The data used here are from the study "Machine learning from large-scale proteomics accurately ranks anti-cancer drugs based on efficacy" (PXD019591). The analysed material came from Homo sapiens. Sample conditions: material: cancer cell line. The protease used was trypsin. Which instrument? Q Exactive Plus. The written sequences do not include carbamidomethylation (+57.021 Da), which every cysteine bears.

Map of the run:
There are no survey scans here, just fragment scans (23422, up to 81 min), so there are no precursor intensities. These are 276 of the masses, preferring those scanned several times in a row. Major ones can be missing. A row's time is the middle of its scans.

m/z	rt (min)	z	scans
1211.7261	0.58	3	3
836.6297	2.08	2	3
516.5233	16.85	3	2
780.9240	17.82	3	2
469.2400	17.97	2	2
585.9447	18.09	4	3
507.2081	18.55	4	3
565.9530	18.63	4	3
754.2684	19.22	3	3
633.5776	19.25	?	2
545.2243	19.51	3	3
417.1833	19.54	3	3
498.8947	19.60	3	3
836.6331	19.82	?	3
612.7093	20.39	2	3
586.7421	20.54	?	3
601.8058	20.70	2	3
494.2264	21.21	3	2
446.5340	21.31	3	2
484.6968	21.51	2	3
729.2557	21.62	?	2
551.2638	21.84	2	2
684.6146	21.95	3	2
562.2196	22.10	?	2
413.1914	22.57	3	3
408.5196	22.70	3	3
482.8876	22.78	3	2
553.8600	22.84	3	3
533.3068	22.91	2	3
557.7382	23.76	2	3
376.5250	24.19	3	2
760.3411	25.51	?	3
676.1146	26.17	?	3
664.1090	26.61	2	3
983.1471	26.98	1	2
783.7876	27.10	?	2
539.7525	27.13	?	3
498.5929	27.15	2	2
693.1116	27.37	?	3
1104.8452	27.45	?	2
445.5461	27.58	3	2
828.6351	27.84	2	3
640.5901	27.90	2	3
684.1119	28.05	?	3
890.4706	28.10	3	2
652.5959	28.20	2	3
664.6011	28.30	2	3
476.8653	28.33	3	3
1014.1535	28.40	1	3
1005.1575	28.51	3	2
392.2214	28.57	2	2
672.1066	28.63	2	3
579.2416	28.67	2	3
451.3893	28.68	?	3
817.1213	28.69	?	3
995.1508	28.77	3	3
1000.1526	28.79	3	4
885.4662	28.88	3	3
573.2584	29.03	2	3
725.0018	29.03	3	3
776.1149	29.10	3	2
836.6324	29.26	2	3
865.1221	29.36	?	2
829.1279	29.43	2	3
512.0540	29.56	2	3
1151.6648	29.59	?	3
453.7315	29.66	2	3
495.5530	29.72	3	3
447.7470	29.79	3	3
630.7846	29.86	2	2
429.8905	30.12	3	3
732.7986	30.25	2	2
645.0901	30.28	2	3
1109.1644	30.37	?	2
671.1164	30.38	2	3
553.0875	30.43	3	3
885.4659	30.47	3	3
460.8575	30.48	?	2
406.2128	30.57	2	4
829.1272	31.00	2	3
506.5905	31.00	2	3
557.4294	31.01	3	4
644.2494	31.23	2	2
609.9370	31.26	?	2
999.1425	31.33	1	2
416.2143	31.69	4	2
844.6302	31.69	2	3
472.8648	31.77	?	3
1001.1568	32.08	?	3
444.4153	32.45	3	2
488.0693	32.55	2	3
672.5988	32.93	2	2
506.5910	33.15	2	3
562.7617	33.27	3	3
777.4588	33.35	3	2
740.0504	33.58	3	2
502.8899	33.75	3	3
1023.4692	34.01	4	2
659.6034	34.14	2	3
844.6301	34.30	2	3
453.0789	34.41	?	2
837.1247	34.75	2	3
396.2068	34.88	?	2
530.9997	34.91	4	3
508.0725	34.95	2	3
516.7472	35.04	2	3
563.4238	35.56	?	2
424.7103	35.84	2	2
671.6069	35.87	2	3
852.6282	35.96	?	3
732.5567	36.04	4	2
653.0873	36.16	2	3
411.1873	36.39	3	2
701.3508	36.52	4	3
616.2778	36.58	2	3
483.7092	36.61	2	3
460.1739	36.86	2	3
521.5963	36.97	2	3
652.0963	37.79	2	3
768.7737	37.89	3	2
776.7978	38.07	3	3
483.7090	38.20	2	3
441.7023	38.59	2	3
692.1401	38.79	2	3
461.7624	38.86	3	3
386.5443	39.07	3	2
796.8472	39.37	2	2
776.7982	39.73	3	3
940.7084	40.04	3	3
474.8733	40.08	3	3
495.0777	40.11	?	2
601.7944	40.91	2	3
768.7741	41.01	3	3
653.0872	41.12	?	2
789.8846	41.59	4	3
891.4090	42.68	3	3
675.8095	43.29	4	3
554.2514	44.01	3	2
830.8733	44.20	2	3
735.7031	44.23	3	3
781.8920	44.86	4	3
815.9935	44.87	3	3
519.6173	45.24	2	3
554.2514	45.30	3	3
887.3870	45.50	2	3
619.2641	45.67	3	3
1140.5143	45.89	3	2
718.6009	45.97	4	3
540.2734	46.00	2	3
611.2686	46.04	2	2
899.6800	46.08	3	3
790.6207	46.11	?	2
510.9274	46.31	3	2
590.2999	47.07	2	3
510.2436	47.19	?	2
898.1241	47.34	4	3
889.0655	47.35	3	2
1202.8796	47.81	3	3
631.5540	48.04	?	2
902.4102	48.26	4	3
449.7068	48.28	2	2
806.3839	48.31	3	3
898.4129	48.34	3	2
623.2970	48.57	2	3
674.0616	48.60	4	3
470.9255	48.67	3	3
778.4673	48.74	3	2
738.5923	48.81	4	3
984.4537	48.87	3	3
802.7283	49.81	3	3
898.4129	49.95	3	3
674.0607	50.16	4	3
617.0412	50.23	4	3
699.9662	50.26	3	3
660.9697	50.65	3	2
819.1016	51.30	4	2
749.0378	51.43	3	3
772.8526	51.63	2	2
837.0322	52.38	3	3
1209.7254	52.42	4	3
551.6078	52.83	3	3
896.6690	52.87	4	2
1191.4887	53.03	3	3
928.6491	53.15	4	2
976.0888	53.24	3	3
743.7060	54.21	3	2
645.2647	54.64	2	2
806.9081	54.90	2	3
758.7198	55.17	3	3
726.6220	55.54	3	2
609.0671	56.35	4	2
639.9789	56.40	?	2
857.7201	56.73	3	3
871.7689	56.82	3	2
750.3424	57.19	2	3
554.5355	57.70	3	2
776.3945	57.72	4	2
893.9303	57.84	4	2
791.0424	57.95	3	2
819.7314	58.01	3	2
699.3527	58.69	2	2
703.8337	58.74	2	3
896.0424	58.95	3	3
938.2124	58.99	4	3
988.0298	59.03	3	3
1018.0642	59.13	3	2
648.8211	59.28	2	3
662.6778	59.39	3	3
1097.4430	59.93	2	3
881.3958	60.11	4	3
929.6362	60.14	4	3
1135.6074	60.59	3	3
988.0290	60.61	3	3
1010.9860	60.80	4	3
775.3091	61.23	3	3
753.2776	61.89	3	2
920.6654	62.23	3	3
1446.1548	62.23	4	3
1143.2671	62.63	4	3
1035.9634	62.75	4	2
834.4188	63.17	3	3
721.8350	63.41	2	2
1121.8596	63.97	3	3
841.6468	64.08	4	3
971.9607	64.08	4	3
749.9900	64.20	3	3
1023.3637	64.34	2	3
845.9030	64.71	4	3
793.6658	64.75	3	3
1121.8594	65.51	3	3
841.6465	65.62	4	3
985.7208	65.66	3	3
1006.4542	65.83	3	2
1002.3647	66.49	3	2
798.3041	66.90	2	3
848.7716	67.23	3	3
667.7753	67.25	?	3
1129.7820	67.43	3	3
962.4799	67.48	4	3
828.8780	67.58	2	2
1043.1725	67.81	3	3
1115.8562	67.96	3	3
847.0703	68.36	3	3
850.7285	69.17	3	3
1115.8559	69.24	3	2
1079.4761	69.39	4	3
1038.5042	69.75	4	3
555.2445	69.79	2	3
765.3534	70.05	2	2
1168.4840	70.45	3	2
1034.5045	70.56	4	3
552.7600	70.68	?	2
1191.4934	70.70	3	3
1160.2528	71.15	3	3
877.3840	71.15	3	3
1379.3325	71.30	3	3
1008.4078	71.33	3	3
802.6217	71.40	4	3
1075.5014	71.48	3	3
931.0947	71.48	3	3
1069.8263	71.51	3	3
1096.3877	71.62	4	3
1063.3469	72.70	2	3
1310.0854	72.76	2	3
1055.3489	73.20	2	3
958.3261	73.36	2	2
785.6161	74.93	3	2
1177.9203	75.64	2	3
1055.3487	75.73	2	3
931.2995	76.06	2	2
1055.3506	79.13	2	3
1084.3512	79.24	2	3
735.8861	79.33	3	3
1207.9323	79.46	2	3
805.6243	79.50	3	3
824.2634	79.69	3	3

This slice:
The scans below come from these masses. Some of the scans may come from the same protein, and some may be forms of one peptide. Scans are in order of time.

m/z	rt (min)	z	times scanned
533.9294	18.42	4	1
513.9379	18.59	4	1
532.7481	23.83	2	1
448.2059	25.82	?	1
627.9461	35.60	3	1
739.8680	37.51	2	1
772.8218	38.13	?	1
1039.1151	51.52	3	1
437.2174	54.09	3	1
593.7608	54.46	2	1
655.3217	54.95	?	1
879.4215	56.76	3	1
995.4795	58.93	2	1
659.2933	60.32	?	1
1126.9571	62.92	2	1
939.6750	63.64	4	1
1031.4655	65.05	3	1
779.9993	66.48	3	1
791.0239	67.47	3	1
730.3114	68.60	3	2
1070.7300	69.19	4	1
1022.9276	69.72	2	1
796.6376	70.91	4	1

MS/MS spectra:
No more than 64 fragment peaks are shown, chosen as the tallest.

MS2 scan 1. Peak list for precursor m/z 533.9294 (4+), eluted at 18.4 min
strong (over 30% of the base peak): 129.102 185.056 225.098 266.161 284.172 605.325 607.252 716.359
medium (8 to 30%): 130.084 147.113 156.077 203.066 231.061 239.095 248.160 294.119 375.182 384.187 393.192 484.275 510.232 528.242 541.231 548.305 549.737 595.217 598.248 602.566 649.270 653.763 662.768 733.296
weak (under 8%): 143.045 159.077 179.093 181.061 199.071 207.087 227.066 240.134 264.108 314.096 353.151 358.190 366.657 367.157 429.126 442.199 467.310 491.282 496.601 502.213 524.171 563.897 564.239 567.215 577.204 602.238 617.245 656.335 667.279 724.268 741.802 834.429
Interpretation: DDSHS[Phospho]AEDS[Phospho]EDEKEDHK [likely, 65%] / DDS[Phospho]HSAEDS[Phospho]EDEKEDHK [unlikely, 35%]
Source protein: Nuclear ubiquitous casein and cyclin-dependent kinase substrate 1 (NUCKS1, Q9H1E3)
Peak assignments (top candidate): 147.113 y1; 284.172 y2; 528.242 y4; 656.335 y5; 393.192 y6^2; 231.061 b2; 129.102 y1-18; 130.084 y1-17; 266.161 y2-18; 510.232 y4-18; 384.187 y6-18^2; 549.737 y9-98^2; 607.252 y10-98^2; 524.171 b5-98; 595.217 b6-98; 203.066 a2; 502.213 EDEK internal

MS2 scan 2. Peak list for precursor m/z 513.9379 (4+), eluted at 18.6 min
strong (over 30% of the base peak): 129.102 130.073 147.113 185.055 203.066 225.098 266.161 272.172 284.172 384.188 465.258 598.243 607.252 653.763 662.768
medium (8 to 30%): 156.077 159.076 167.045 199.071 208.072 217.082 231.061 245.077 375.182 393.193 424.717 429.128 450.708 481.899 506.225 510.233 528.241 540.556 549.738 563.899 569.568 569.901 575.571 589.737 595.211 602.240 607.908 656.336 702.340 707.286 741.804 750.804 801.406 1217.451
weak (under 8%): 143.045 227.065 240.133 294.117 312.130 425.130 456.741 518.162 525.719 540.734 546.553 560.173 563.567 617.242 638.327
Interpretation: DDSHSAEDS[Phospho]EDEKEDHK [confident, 99%]
Source protein: Nuclear ubiquitous casein and cyclin-dependent kinase substrate 1 (NUCKS1, Q9H1E3)
Peak assignments: 147.113 y1; 284.172 y2; 528.241 y4; 656.336 y5; 393.193 y6^2; 450.708 y7^2; 231.061 b2; 129.102 y1-18; 266.161 y2-18; 510.233 y4-18; 638.327 y5-18; 384.188 y6-18^2; 506.225 y8-18^2; 549.738 y9-98^2; 607.252 y10-98^2; 707.286 y12-98^2; 750.804 y13-98^2; 595.211 b6-18; 203.066 a2; 312.130 SHS internal

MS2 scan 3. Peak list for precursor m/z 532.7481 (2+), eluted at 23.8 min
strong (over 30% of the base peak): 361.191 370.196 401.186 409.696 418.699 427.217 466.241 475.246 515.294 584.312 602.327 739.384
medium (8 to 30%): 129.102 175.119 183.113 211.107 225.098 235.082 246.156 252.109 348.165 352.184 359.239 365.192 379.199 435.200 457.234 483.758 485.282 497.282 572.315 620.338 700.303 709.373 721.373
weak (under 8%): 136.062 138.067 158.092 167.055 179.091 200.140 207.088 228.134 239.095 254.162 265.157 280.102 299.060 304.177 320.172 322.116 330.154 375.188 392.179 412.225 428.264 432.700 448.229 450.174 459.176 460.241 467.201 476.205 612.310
Interpretation: INHSSS[Phospho]LAR [probable, 90%] / INHSS[Phospho]SLAR [unlikely, 10%]
Source protein: Protein furry homolog-like (FRYL, O94915)
Peak assignments (top candidate): 175.119 y1; 246.156 y2; 359.239 y3; 700.303 y6; 476.205 y8^2; 228.134 b2; 365.192 b3; 158.092 y1-17; 428.264 y4-98; 515.294 y5-98; 602.327 y6-98; 739.384 y7-98; 370.196 y7-98^2; 427.217 y8-98^2; 467.201 y8-18^2; 211.107 b2-17; 348.165 b3-17; 435.200 b4-17; 200.140 a2; 483.758 p-98^2; 207.088 HS-18 internal; 225.098 HS internal; 252.109 NH internal

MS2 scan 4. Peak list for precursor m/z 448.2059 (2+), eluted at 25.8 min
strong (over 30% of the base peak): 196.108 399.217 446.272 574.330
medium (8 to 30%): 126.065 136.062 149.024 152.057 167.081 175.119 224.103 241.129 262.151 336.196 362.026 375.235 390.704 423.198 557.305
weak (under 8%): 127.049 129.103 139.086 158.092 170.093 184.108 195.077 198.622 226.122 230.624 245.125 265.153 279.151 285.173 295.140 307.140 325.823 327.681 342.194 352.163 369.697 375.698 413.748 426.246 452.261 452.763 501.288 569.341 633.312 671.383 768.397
Interpretation: GS[Phospho]PQAISR [confident, 99%]
Source protein: Protein ELYS (AHCTF1, Q8WYP5)
Peak assignments: 175.119 y1; 262.151 y2; 375.235 y3; 446.272 y4; 574.330 y5; 671.383 y6; 336.196 y6^2; 158.092 y1-17; 245.125 y2-17; 557.305 y5-17; 327.681 y6-17^2; 127.049 b2-98; 224.103 b3-98; 352.163 b4-98; 423.198 b5-98; 399.217 p-98^2

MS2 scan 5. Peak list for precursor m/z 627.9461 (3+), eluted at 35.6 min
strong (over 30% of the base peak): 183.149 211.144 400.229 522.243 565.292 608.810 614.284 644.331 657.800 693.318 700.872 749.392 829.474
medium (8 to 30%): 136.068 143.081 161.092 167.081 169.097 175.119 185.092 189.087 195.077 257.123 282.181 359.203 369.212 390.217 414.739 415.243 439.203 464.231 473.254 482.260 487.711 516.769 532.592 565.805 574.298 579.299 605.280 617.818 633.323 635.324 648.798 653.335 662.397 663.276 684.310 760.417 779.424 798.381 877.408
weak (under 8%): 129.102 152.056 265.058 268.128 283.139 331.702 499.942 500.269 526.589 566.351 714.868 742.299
Interpretation: STPLASPSPS[Phospho]PGRS[Phospho]PQR [possible, 55%] / STPLASPS[Phospho]PSPGRS[Phospho]PQR [possible, 40%]
Source protein: Protein ELYS (AHCTF1, Q8WYP5)
Peak assignments (top candidate): 175.119 y1; 400.229 y3; 877.408 y7; 439.203 y7^2; 663.276 y11^2; 742.299 y13^2; 189.087 b2; 779.424 y7-98; 390.217 y7-98^2; 522.243 y9-98^2; 614.284 y11-98^2; 657.800 y12-98^2; 693.318 y13-98^2; 798.381 y15-98^2; 268.128 b3-18; 161.092 a2; 282.181 PLA internal; 369.212 PLAS internal

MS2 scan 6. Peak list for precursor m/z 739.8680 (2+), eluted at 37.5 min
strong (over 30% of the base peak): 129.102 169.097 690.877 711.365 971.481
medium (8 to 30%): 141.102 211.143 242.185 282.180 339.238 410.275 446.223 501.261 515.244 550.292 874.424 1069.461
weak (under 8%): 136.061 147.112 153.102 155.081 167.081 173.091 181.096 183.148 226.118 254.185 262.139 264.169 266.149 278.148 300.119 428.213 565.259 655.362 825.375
Interpretation: APLKPYPVS[Phospho]PSDK [confident, 98%]
Source protein: Isoleucine--tRNA ligase, cytoplasmic (IARS1, P41252)
Peak assignments: 147.112 y1; 262.139 y2; 446.223 y4; 1069.461 y9; 169.097 b2; 282.180 b3; 410.275 b4; 129.102 y1-18; 428.213 y4-18; 515.244 y5-98; 711.365 y7-98; 874.424 y8-98; 971.481 y9-98; 550.292 y10-98^2; 655.362 y12-98^2; 264.169 b3-18; 141.102 a2; 254.185 a3; 690.877 p-98^2; 183.148 PL-28 internal; 211.143 PL internal; 242.185 LK internal; 300.119 PSD internal; 339.238 PLK internal

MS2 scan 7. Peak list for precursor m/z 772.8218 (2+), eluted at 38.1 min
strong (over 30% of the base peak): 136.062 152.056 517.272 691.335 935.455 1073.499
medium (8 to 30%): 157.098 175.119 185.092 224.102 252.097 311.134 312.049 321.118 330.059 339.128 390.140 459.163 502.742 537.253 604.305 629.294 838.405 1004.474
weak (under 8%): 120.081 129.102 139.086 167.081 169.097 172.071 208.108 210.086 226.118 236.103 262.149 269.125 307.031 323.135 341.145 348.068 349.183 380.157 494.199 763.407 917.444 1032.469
Interpretation: NGPSSS[Phospho]PFSSPASSR [confident, 98%]
Source protein: Nuclear envelope pore membrane protein POM 121C (POM121C, A8CG34) (or a close relative)
Peak assignments: 175.119 y1; 262.149 y2; 349.183 y3; 517.272 y5; 604.305 y6; 691.335 y7; 838.405 y8; 935.455 y9; 172.071 b2; 269.125 b3; 917.444 y9-18; 1004.474 y10-98; 502.742 y10-98^2; 252.097 b3-17; 339.128 b4-17; 120.081 imm F

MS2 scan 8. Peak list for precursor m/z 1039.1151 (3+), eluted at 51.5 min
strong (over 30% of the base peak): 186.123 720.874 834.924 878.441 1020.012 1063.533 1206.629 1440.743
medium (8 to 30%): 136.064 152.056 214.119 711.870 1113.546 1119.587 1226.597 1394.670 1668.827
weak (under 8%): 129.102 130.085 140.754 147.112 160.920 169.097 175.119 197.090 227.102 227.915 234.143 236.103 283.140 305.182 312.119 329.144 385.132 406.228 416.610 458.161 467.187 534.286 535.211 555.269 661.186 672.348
Interpretation: NVDS[Phospho]S[Phospho]PETSPSVSPMPHSSSIANLQTASK [likely, 65%] / NVDSS[Phospho]PETS[Phospho]PSVSPMPHSSSIANLQTASK [unlikely, 20%] / NVDSS[Phospho]PET[Phospho]SPSVSPMPHSSSIANLQTASK [unlikely, 5%]
Source protein: DmX-like protein 2 (DMXL2, Q8TDJ6)
Peak assignments (top candidate): 147.112 y1; 234.143 y2; 305.182 y3; 406.228 y4; 534.286 y5; 1119.587 y11; 1206.629 y12; 672.348 y13^2; 1440.743 y14; 720.874 y14^2; 1668.827 y16; 834.924 y16^2; 878.441 y17^2; 1020.012 y20^2; 1063.533 y21^2; 214.119 b2; 329.144 b3; 129.102 y1-18; 130.085 y1-17; 711.870 y14-18^2; 197.090 b2-17; 312.119 b3-17; 186.123 a2; 227.102 PE internal

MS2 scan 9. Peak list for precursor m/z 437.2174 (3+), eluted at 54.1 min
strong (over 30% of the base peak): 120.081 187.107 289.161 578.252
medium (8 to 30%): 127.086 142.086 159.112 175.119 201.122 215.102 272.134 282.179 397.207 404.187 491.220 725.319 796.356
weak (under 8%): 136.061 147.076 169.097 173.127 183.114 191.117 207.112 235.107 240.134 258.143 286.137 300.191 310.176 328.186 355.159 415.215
Interpretation: DVLSVAFSSDNR [confident, 99%]
Source protein: Small ribosomal subunit protein RACK1 (RACK1, P63244)
Peak assignments: 175.119 y1; 289.161 y2; 404.187 y3; 491.220 y4; 578.252 y5; 725.319 y6; 796.356 y7; 215.102 b2; 328.186 b3; 415.215 b4; 272.134 y2-17; 310.176 b3-18; 397.207 b4-18; 187.107 a2; 300.191 a3; 173.127 LS-28 internal; 183.114 LS-18 internal; 201.122 LS internal; 207.112 FS-28 internal; 235.107 FS internal; 240.134 SVA-18 internal; 258.143 SVA internal; 120.081 imm F

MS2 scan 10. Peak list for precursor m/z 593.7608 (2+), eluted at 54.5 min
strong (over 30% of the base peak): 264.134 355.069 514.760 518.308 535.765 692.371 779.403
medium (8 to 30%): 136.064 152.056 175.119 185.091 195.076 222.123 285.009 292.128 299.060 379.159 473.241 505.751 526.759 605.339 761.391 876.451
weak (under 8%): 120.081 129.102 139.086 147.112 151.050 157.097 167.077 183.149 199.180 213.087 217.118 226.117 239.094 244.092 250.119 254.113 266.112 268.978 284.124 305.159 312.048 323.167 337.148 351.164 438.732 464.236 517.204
Interpretation: [Acetyl]-TS[Phospho]PSSSPVFR [probable, 95%]
Source protein: Transient receptor potential cation channel subfamily V member 2 (TRPV2, Q9Y5S1)
Peak assignments: 175.119 y1; 518.308 y4; 605.339 y5; 692.371 y6; 779.403 y7; 876.451 y8; 438.732 y8^2; 305.159 y2-17; 761.391 y7-18; 473.241 y9-98^2; 213.087 b2-98; 120.081 imm F

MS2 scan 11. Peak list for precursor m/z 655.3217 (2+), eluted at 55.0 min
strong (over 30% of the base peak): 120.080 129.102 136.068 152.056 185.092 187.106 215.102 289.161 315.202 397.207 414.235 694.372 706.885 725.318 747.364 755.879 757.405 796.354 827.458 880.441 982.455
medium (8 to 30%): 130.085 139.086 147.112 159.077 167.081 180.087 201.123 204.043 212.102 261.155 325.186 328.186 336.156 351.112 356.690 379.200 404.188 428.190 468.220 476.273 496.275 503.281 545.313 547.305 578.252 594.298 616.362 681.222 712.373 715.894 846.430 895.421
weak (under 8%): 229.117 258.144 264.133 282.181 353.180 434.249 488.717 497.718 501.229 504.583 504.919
The same neutral mass as scan 9, in a different charge state. The peaks in common include scan 9's b2, b3, y2, y3, y5, y6 and y7.
Interpretation: DVLSVAFSSDNR [confident, 99%]
Source protein: Small ribosomal subunit protein RACK1 (RACK1, P63244)
Peak assignments: 289.161 y2; 404.188 y3; 578.252 y5; 725.318 y6; 796.354 y7; 895.421 y8; 982.455 y9; 215.102 b2; 328.186 b3; 397.207 b4-18; 496.275 b5-18; 187.106 a2; 258.144 SVA internal; 120.080 imm F
Further peaks fit a co-eluting peptide: DATNVGDEGGFAPNILENK (3+, m/z 654.31): 147.112 y1; 261.155 y2; 501.229 b5; 503.281 y4; 616.362 y5; 827.458 y7

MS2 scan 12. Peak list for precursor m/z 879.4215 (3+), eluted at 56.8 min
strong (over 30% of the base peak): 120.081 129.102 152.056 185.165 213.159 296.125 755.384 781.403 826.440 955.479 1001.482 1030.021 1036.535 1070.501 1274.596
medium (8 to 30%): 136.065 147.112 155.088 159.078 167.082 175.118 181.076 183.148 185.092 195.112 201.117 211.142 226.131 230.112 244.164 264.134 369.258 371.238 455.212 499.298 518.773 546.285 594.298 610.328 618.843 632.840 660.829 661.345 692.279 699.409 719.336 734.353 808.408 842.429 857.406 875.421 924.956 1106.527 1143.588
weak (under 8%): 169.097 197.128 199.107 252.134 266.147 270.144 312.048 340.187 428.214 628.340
Interpretation: VLRPPGGGS[Phospho]NFSLGFDEPTEQPVR [possible, 50%] / VLRPPGGGSNFS[Phospho]LGFDEPTEQPVR [unlikely, 35%]
Source protein: Jupiter microtubule associated homolog 1 (JPT1, Q9UK76)
Peak assignments (top candidate): 175.118 y1; 371.238 y3; 499.298 y4; 628.340 y5; 826.440 y7; 955.479 y8; 1070.501 y9; 1274.596 y11; 213.159 b2; 369.258 b3; 610.328 y5-18; 632.840 b13-98^2; 661.345 b14-98^2; 185.165 a2; 252.134 PPG internal; 120.081 imm F

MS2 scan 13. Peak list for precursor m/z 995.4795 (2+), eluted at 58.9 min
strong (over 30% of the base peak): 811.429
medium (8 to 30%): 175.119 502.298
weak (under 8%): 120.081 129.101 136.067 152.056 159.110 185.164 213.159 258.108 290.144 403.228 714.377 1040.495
Interpretation: VLAGETLS[Phospho]VNDPPDVLDR [possible, 55%] / VLAGET[Phospho]LSVNDPPDVLDR [unlikely, 35%]
Source protein: Interleukin enhancer-binding factor 3 (ILF3, Q12906)
Peak assignments (top candidate): 175.119 y1; 290.144 y2; 403.228 y3; 502.298 y4; 714.377 y6; 811.429 y7; 1040.495 y9; 213.159 b2; 185.164 a2; 258.108 AGE internal

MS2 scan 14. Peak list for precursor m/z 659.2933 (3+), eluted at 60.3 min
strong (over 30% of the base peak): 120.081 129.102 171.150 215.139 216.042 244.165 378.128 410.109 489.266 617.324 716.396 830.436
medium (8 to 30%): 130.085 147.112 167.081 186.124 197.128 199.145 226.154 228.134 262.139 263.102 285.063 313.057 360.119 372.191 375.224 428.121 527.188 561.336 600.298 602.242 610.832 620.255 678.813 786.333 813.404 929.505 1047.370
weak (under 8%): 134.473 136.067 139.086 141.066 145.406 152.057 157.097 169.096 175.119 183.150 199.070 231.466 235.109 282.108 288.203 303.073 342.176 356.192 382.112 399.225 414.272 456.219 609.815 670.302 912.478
Interpretation: ELFDDPSY[Phospho]VNVQNLDK [likely, 80%] / ELFDDPS[Phospho]YVNVQNLDK [unlikely, 20%]
Source protein: SHC-transforming protein 1 (SHC1, P29353)
Peak assignments (top candidate): 147.112 y1; 262.139 y2; 375.224 y3; 489.266 y4; 617.324 y5; 716.396 y6; 830.436 y7; 929.505 y8; 678.813 y11^2; 620.255 b5; 1047.370 b8; 129.102 y1-18; 130.085 y1-17; 600.298 y5-17; 813.404 y7-17; 912.478 y8-17; 670.302 y11-17^2; 372.191 b3-18; 602.242 b5-18; 786.333 b7-18; 215.139 a2; 228.134 VQ internal; 235.109 FD-28 internal; 263.102 FD internal; 342.176 NVQ internal; 356.192 QNL internal; 378.128 FDD internal; 410.109 PSY[Phospho]-18 internal; 428.121 PSY[Phospho] internal; 456.219 NVQN internal; 527.188 PSY[Phospho]V internal; 120.081 imm F; 216.042 imm Y(ph)

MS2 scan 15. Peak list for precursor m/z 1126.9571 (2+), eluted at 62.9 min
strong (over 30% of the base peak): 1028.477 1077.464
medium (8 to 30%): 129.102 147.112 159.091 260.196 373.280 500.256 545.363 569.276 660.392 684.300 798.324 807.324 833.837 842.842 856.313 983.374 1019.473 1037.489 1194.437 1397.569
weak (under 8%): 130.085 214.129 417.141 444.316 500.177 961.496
Interpretation: RGTGQS[Phospho]DDS[Phospho]DIWDDTALIK [probable, 95%]
Source protein: Survival motor neuron protein (SMN1, Q16637)
Peak assignments: 147.112 y1; 260.196 y2; 373.280 y3; 444.316 y4; 545.363 y5; 660.392 y6; 961.496 y8; 214.129 b2; 500.256 b5; 129.102 y1-18; 130.085 y1-17; 569.276 b6-98; 684.300 b7-98; 1194.437 b11-98; 856.313 b15-98^2; 417.141 WDD internal; 159.091 imm W

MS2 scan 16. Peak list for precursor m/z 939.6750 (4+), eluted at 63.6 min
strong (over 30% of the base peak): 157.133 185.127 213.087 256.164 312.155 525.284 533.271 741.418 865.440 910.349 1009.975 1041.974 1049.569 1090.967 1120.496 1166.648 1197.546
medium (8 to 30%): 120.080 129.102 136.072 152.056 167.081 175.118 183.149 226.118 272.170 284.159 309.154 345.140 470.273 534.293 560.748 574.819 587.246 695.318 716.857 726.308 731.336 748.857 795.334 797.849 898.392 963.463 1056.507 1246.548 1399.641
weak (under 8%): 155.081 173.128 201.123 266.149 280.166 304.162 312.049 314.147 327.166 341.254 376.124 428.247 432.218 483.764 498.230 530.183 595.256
Interpretation: LAALKDEPQTVPDVPSFGES[Phospho]PPLS[Phospho]PIDM[Oxidation]DTQER [likely, 75%] / LAALKDEPQTVPDVPS[Phospho]FGESPPLS[Phospho]PIDM[Oxidation]DTQER [unlikely, 20%]
Source protein: Transcription factor JunD (JUND, P17535)
Peak assignments (top candidate): 175.118 y1; 304.162 y2; 432.218 y3; 533.271 y4; 795.334 y6; 910.349 y7; 1120.496 y9; 560.748 y9^2; 797.849 y13^2; 185.127 b2; 256.164 b3; 741.418 b7; 483.764 b9^2; 534.293 b10^2; 1166.648 b11; 731.336 y6-64; 595.256 y10-98^2; 1399.641 y12-98; 748.857 y13-98^2; 1090.967 y19-98^2; 1246.548 y22-98^2; 1049.569 b10-18; 525.284 b10-18^2; 574.819 b11-18^2; 157.133 a2; 173.128 TV-28 internal; 201.123 TV internal; 213.087 PD internal; 226.118 PQ internal; 266.149 VPS-18 internal; 284.159 VPS internal; 309.154 PQT-18 internal; 312.155 VPD internal; 327.166 PQT internal; 345.140 DTQ internal; 120.080 imm F

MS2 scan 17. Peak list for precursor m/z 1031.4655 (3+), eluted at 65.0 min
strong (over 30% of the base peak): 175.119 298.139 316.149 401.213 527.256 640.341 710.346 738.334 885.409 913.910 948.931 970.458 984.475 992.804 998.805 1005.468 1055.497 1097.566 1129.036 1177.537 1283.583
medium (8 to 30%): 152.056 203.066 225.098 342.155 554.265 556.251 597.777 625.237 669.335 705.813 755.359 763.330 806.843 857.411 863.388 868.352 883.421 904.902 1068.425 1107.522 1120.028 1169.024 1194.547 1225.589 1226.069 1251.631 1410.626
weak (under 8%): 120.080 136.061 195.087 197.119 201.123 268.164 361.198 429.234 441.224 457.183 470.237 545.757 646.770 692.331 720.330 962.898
Interpretation: DSLLDGHFVLATLSDTDSHSQDLGS[Phospho]PER [confident, 99%]
Source protein: Cell cycle checkpoint control protein RAD9A (RAD9A, Q99638)
Peak assignments: 175.119 y1; 401.213 y3; 625.237 y5; 1068.425 y9; 646.770 y11^2; 962.898 y17^2; 203.066 b2; 316.149 b3; 429.234 b4; 738.334 b7; 885.409 b8; 984.475 b9; 1097.566 b10; 470.237 y4-98; 527.256 y5-98; 640.341 y6-98; 755.359 y7-98; 883.421 y8-98; 970.458 y9-98; 1107.522 y10-98; 554.265 y10-98^2; 1194.547 y11-98; 597.777 y11-98^2; 1410.626 y13-98; 705.813 y13-98^2; 763.330 y14-98^2; 806.843 y15-98^2; 863.388 y16-98^2; 913.910 y17-98^2; 1055.497 y20-98^2; 1129.036 y21-98^2; 1283.583 y24-98^2; 298.139 b3-18; 720.330 b7-18; 1251.631 b12-18; 1169.024 b22-18^2; 1225.589 b23-18^2; 1226.069 b23-17^2; 710.346 a7; 857.411 a8; 998.805 p-98^3; 195.087 GH internal; 201.123 SL internal; 225.098 SH internal; 342.155 GHF internal; 441.224 GHFV internal; 457.183 DGHF internal; 120.080 imm F

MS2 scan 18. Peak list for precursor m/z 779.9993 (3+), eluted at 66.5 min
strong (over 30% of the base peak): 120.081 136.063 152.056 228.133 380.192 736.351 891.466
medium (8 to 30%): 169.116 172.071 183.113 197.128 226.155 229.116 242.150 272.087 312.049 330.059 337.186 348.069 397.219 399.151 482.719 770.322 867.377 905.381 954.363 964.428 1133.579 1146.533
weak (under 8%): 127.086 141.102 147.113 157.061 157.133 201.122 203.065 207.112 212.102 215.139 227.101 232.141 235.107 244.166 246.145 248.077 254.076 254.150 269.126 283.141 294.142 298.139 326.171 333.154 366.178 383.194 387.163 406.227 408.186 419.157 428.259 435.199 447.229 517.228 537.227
Interpretation: DSSFFANPVEIS[Phospho]PPYCSQGR [probable, 90%]
Source protein: Zinc finger and BTB domain-containing protein 34 (ZBTB34, Q8NCN2)
Peak assignments: 232.141 y2; 447.229 y4; 770.322 y6; 867.377 y7; 964.428 y8; 482.719 y8^2; 203.065 b2; 517.228 y9-98^2; 1146.533 y10-98; 736.351 y13-98^2; 272.087 b3-18; 419.157 b4-18; 283.141 ANP internal; 326.171 PVE internal; 333.154 FAN internal; 366.178 FFA internal; 120.081 imm F

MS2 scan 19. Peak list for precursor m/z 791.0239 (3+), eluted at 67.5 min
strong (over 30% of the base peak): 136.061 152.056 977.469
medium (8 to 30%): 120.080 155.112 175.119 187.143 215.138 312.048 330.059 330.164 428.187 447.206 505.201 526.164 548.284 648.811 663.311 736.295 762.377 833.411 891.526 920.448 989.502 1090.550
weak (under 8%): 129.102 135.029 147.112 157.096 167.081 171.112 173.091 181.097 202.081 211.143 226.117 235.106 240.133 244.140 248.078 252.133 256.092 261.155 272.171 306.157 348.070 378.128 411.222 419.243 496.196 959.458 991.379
Interpretation: RSS[Phospho]DPLGDTASNLGSAVDELMR [likely, 75%] / RS[Phospho]SDPLGDTASNLGSAVDELMR [unlikely, 20%]
Source protein: E3 ubiquitin-protein ligase HUWE1 (HUWE1, Q7Z6Z7)
Peak assignments (top candidate): 175.119 y1; 306.157 y2; 419.243 y3; 548.284 y4; 663.311 y5; 762.377 y6; 833.411 y7; 920.448 y8; 977.469 y9; 1090.550 y10; 244.140 b2; 526.164 b4; 736.295 b6; 505.201 b9^2; 959.458 y9-18; 428.187 b4-98; 991.379 b9-18; 496.196 b9-18^2; 648.811 b13-98^2; 171.112 LG internal; 173.091 TA internal; 202.081 SN internal; 211.143 PL internal

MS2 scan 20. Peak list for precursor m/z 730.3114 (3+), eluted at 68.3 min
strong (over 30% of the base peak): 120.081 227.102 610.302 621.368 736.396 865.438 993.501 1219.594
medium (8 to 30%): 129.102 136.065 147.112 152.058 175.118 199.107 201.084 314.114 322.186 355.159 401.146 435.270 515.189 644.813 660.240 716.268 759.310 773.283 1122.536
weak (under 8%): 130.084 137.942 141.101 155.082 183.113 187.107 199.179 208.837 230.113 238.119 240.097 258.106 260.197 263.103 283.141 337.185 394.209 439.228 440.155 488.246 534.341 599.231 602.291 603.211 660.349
Interpretation: [Acetyl]-AMS[Phospho]SGGSGGGVPEQEDSVLFR [likely, 75%] / [Acetyl]-AMSS[Phospho]GGSGGGVPEQEDSVLFR [unlikely, 15%]
Source protein: Survival motor neuron protein (SMN1, Q16637)
Peak assignments (top candidate): 175.118 y1; 322.186 y2; 435.270 y3; 534.341 y4; 621.368 y5; 736.396 y6; 865.438 y7; 993.501 y8; 1122.536 y9; 1219.594 y10; 610.302 y10^2; 488.246 y8-18^2; 314.114 b3-98; 401.146 b4-98; 515.189 b6-98; 716.268 b9-98; 773.283 b10-98; 187.107 SV internal; 199.107 PE-28 internal; 227.102 PE internal; 230.113 EQ-28 internal; 240.097 EQ-18 internal; 258.106 EQ internal; 355.159 PEQ internal; 599.231 PEQED internal; 120.081 imm F

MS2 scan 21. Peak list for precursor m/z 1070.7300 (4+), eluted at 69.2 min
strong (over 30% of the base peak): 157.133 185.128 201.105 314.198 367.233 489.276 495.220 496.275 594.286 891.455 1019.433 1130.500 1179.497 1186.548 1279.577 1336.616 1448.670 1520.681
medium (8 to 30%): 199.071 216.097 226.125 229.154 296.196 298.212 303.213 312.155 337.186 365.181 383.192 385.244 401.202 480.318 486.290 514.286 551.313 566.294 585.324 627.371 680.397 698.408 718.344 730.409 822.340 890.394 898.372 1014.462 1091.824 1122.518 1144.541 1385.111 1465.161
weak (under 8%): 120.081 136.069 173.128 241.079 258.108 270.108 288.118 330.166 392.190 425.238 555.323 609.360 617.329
Interpretation: LAESLLALSQQEELADLPKDYLLS[Phospho]ES[Phospho]EDEGDNDGERK [unlikely, 35%] / LAESLLALSQQEELADLPKDY[Phospho]LLS[Phospho]ESEDEGDNDGERK [unlikely, 30%] / LAESLLALSQQEELADLPKDY[Phospho]LLSES[Phospho]EDEGDNDGERK [unlikely, 20%]
Source protein: U3 small nucleolar RNA-associated protein 14 homolog A (UTP14A, Q9BVJ6)
Peak assignments (top candidate): 303.213 y2; 489.276 y4; 718.344 y6; 890.394 y8; 1019.433 y9; 185.128 b2; 401.202 b4; 514.286 b5; 627.371 b6; 698.408 b7; 1179.497 y20-98^2; 383.192 b4-18; 496.275 b5-18; 609.360 b6-18; 680.397 b7-18; 157.133 a2; 486.290 a5; 270.108 AES-18 internal; 288.118 AES internal; 298.212 LLA internal; 312.155 ESL-18 internal; 330.166 ESL internal; 385.244 SLLA internal; 617.329 PKDYL internal; 730.409 PKDYLL internal

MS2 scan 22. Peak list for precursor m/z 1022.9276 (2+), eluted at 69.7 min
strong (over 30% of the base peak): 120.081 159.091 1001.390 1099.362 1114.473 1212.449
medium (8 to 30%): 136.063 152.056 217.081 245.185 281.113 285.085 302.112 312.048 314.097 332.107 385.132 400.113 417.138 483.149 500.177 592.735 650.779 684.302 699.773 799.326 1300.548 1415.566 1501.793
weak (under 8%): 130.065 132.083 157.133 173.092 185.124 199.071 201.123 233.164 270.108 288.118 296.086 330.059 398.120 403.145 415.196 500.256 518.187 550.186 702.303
Interpretation: RGTGQS[Phospho]DDSDIWDDTALI [likely, 75%] / RGTGQSDDS[Phospho]DIWDDTALI [unlikely, 10%]
Source protein: Survival motor neuron protein (SMN1, Q16637)
Peak assignments (top candidate): 245.185 y2; 500.256 b5; 1099.362 b10; 550.186 b10^2; 1212.449 b11; 699.773 b12^2; 684.302 b7-98; 799.326 b8-98; 1001.390 b10-98; 1114.473 b11-98; 1300.548 b12-98; 650.779 b12-98^2; 1415.566 b13-98; 173.092 TA internal; 199.071 DT-18 internal; 217.081 DT internal; 270.108 DTA-18 internal; 288.118 DTA internal; 302.112 WD internal; 314.097 DDT-18 internal; 332.107 DDT internal; 403.145 DDTA internal; 415.196 DIW internal; 417.138 WDD internal; 518.187 WDDT internal; 159.091 imm W

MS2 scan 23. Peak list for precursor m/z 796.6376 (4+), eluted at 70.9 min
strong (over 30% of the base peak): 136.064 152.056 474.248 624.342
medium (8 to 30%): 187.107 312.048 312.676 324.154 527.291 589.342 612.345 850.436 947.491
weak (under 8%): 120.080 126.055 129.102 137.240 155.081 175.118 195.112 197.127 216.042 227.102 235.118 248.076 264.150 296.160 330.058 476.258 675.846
Interpretation: NS[Phospho]FNNPAYYVLEGVPHQLLPPEPPSPAR [unlikely, 20%] / NSFNNPAYY[Phospho]VLEGVPHQLLPPEPPSPAR [unlikely, 20%] / NSFNNPAY[Phospho]YVLEGVPHQLLPPEPPSPAR [unlikely, 15%]
Source protein: Phosphatidylinositol 3,4,5-trisphosphate 5-phosphatase 2 (INPPL1, O15357), if the peptide is right
Peak assignments (top candidate): 175.118 y1; 527.291 y5; 264.150 y5^2; 624.342 y6; 312.676 y6^2; 850.436 y8; 947.491 y9; 474.248 y9^2; 324.154 PPE internal; 476.258 PHQL internal; 589.342 PHQLL internal; 120.080 imm F

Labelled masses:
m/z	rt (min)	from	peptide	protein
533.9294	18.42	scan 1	DDSHS[Phospho]AEDS[Phospho]EDEKEDHK (site uncertain)	NUCKS1
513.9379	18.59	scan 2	DDSHSAEDS[Phospho]EDEKEDHK	NUCKS1
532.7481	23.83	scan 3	INHSSS[Phospho]LAR (site uncertain)	FRYL
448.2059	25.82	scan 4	GS[Phospho]PQAISR	AHCTF1
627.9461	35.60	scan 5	STPLASPSPS[Phospho]PGRS[Phospho]PQR (site uncertain)	AHCTF1
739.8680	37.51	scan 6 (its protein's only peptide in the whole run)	APLKPYPVS[Phospho]PSDK	IARS1 (rests on one peptide)
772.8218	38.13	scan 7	NGPSSS[Phospho]PFSSPASSR	POM121C (or a close relative)
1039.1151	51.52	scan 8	NVDS[Phospho]S[Phospho]PETSPSVSPMPHSSSIANLQTASK (site uncertain)	DMXL2
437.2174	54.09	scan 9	DVLSVAFSSDNR	RACK1
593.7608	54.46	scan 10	[Acetyl]-TS[Phospho]PSSSPVFR	TRPV2
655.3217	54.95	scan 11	DVLSVAFSSDNR	RACK1
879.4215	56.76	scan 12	VLRPPGGGS[Phospho]NFSLGFDEPTEQPVR (site uncertain)	JPT1
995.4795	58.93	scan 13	VLAGETLS[Phospho]VNDPPDVLDR (site uncertain)	ILF3
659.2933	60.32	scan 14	ELFDDPSY[Phospho]VNVQNLDK (site uncertain)	SHC1
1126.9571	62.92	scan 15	RGTGQS[Phospho]DDS[Phospho]DIWDDTALIK	SMN1
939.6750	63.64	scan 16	LAALKDEPQTVPDVPSFGES[Phospho]PPLS[Phospho]PIDM[Oxidation]DTQER (site uncertain)	JUND
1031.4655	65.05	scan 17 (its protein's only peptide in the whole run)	DSLLDGHFVLATLSDTDSHSQDLGS[Phospho]PER	RAD9A (rests on one peptide)
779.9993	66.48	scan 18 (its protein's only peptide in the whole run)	DSSFFANPVEIS[Phospho]PPYCSQGR	ZBTB34 (rests on one peptide)
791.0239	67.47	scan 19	RSS[Phospho]DPLGDTASNLGSAVDELMR (site uncertain)	HUWE1
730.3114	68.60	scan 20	[Acetyl]-AMS[Phospho]SGGSGGGVPEQEDSVLFR (site uncertain)	SMN1
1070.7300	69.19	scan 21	LAESLLALSQQEELADLPKDYLLS[Phospho]ES[Phospho]EDEGDNDGERK (site uncertain)	UTP14A
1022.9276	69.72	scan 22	RGTGQS[Phospho]DDSDIWDDTALI (site uncertain)	SMN1
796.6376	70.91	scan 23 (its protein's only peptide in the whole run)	NS[Phospho]FNNPAYYVLEGVPHQLLPPEPPSPAR (only a guess)	INPPL1, if the peptide is right (rests on one peptide)

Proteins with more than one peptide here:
- Scans 4 and 5: 2 peptides of Protein ELYS (AHCTF1, Q8WYP5). These scans cover residues 1159-1166 and 1209-1225 of its 2266 residues.
- Scans 15, 20 and 22: 3 peptides of Survival motor neuron protein (SMN1, Q16637). These scans cover residues 2-41 of its 294 residues.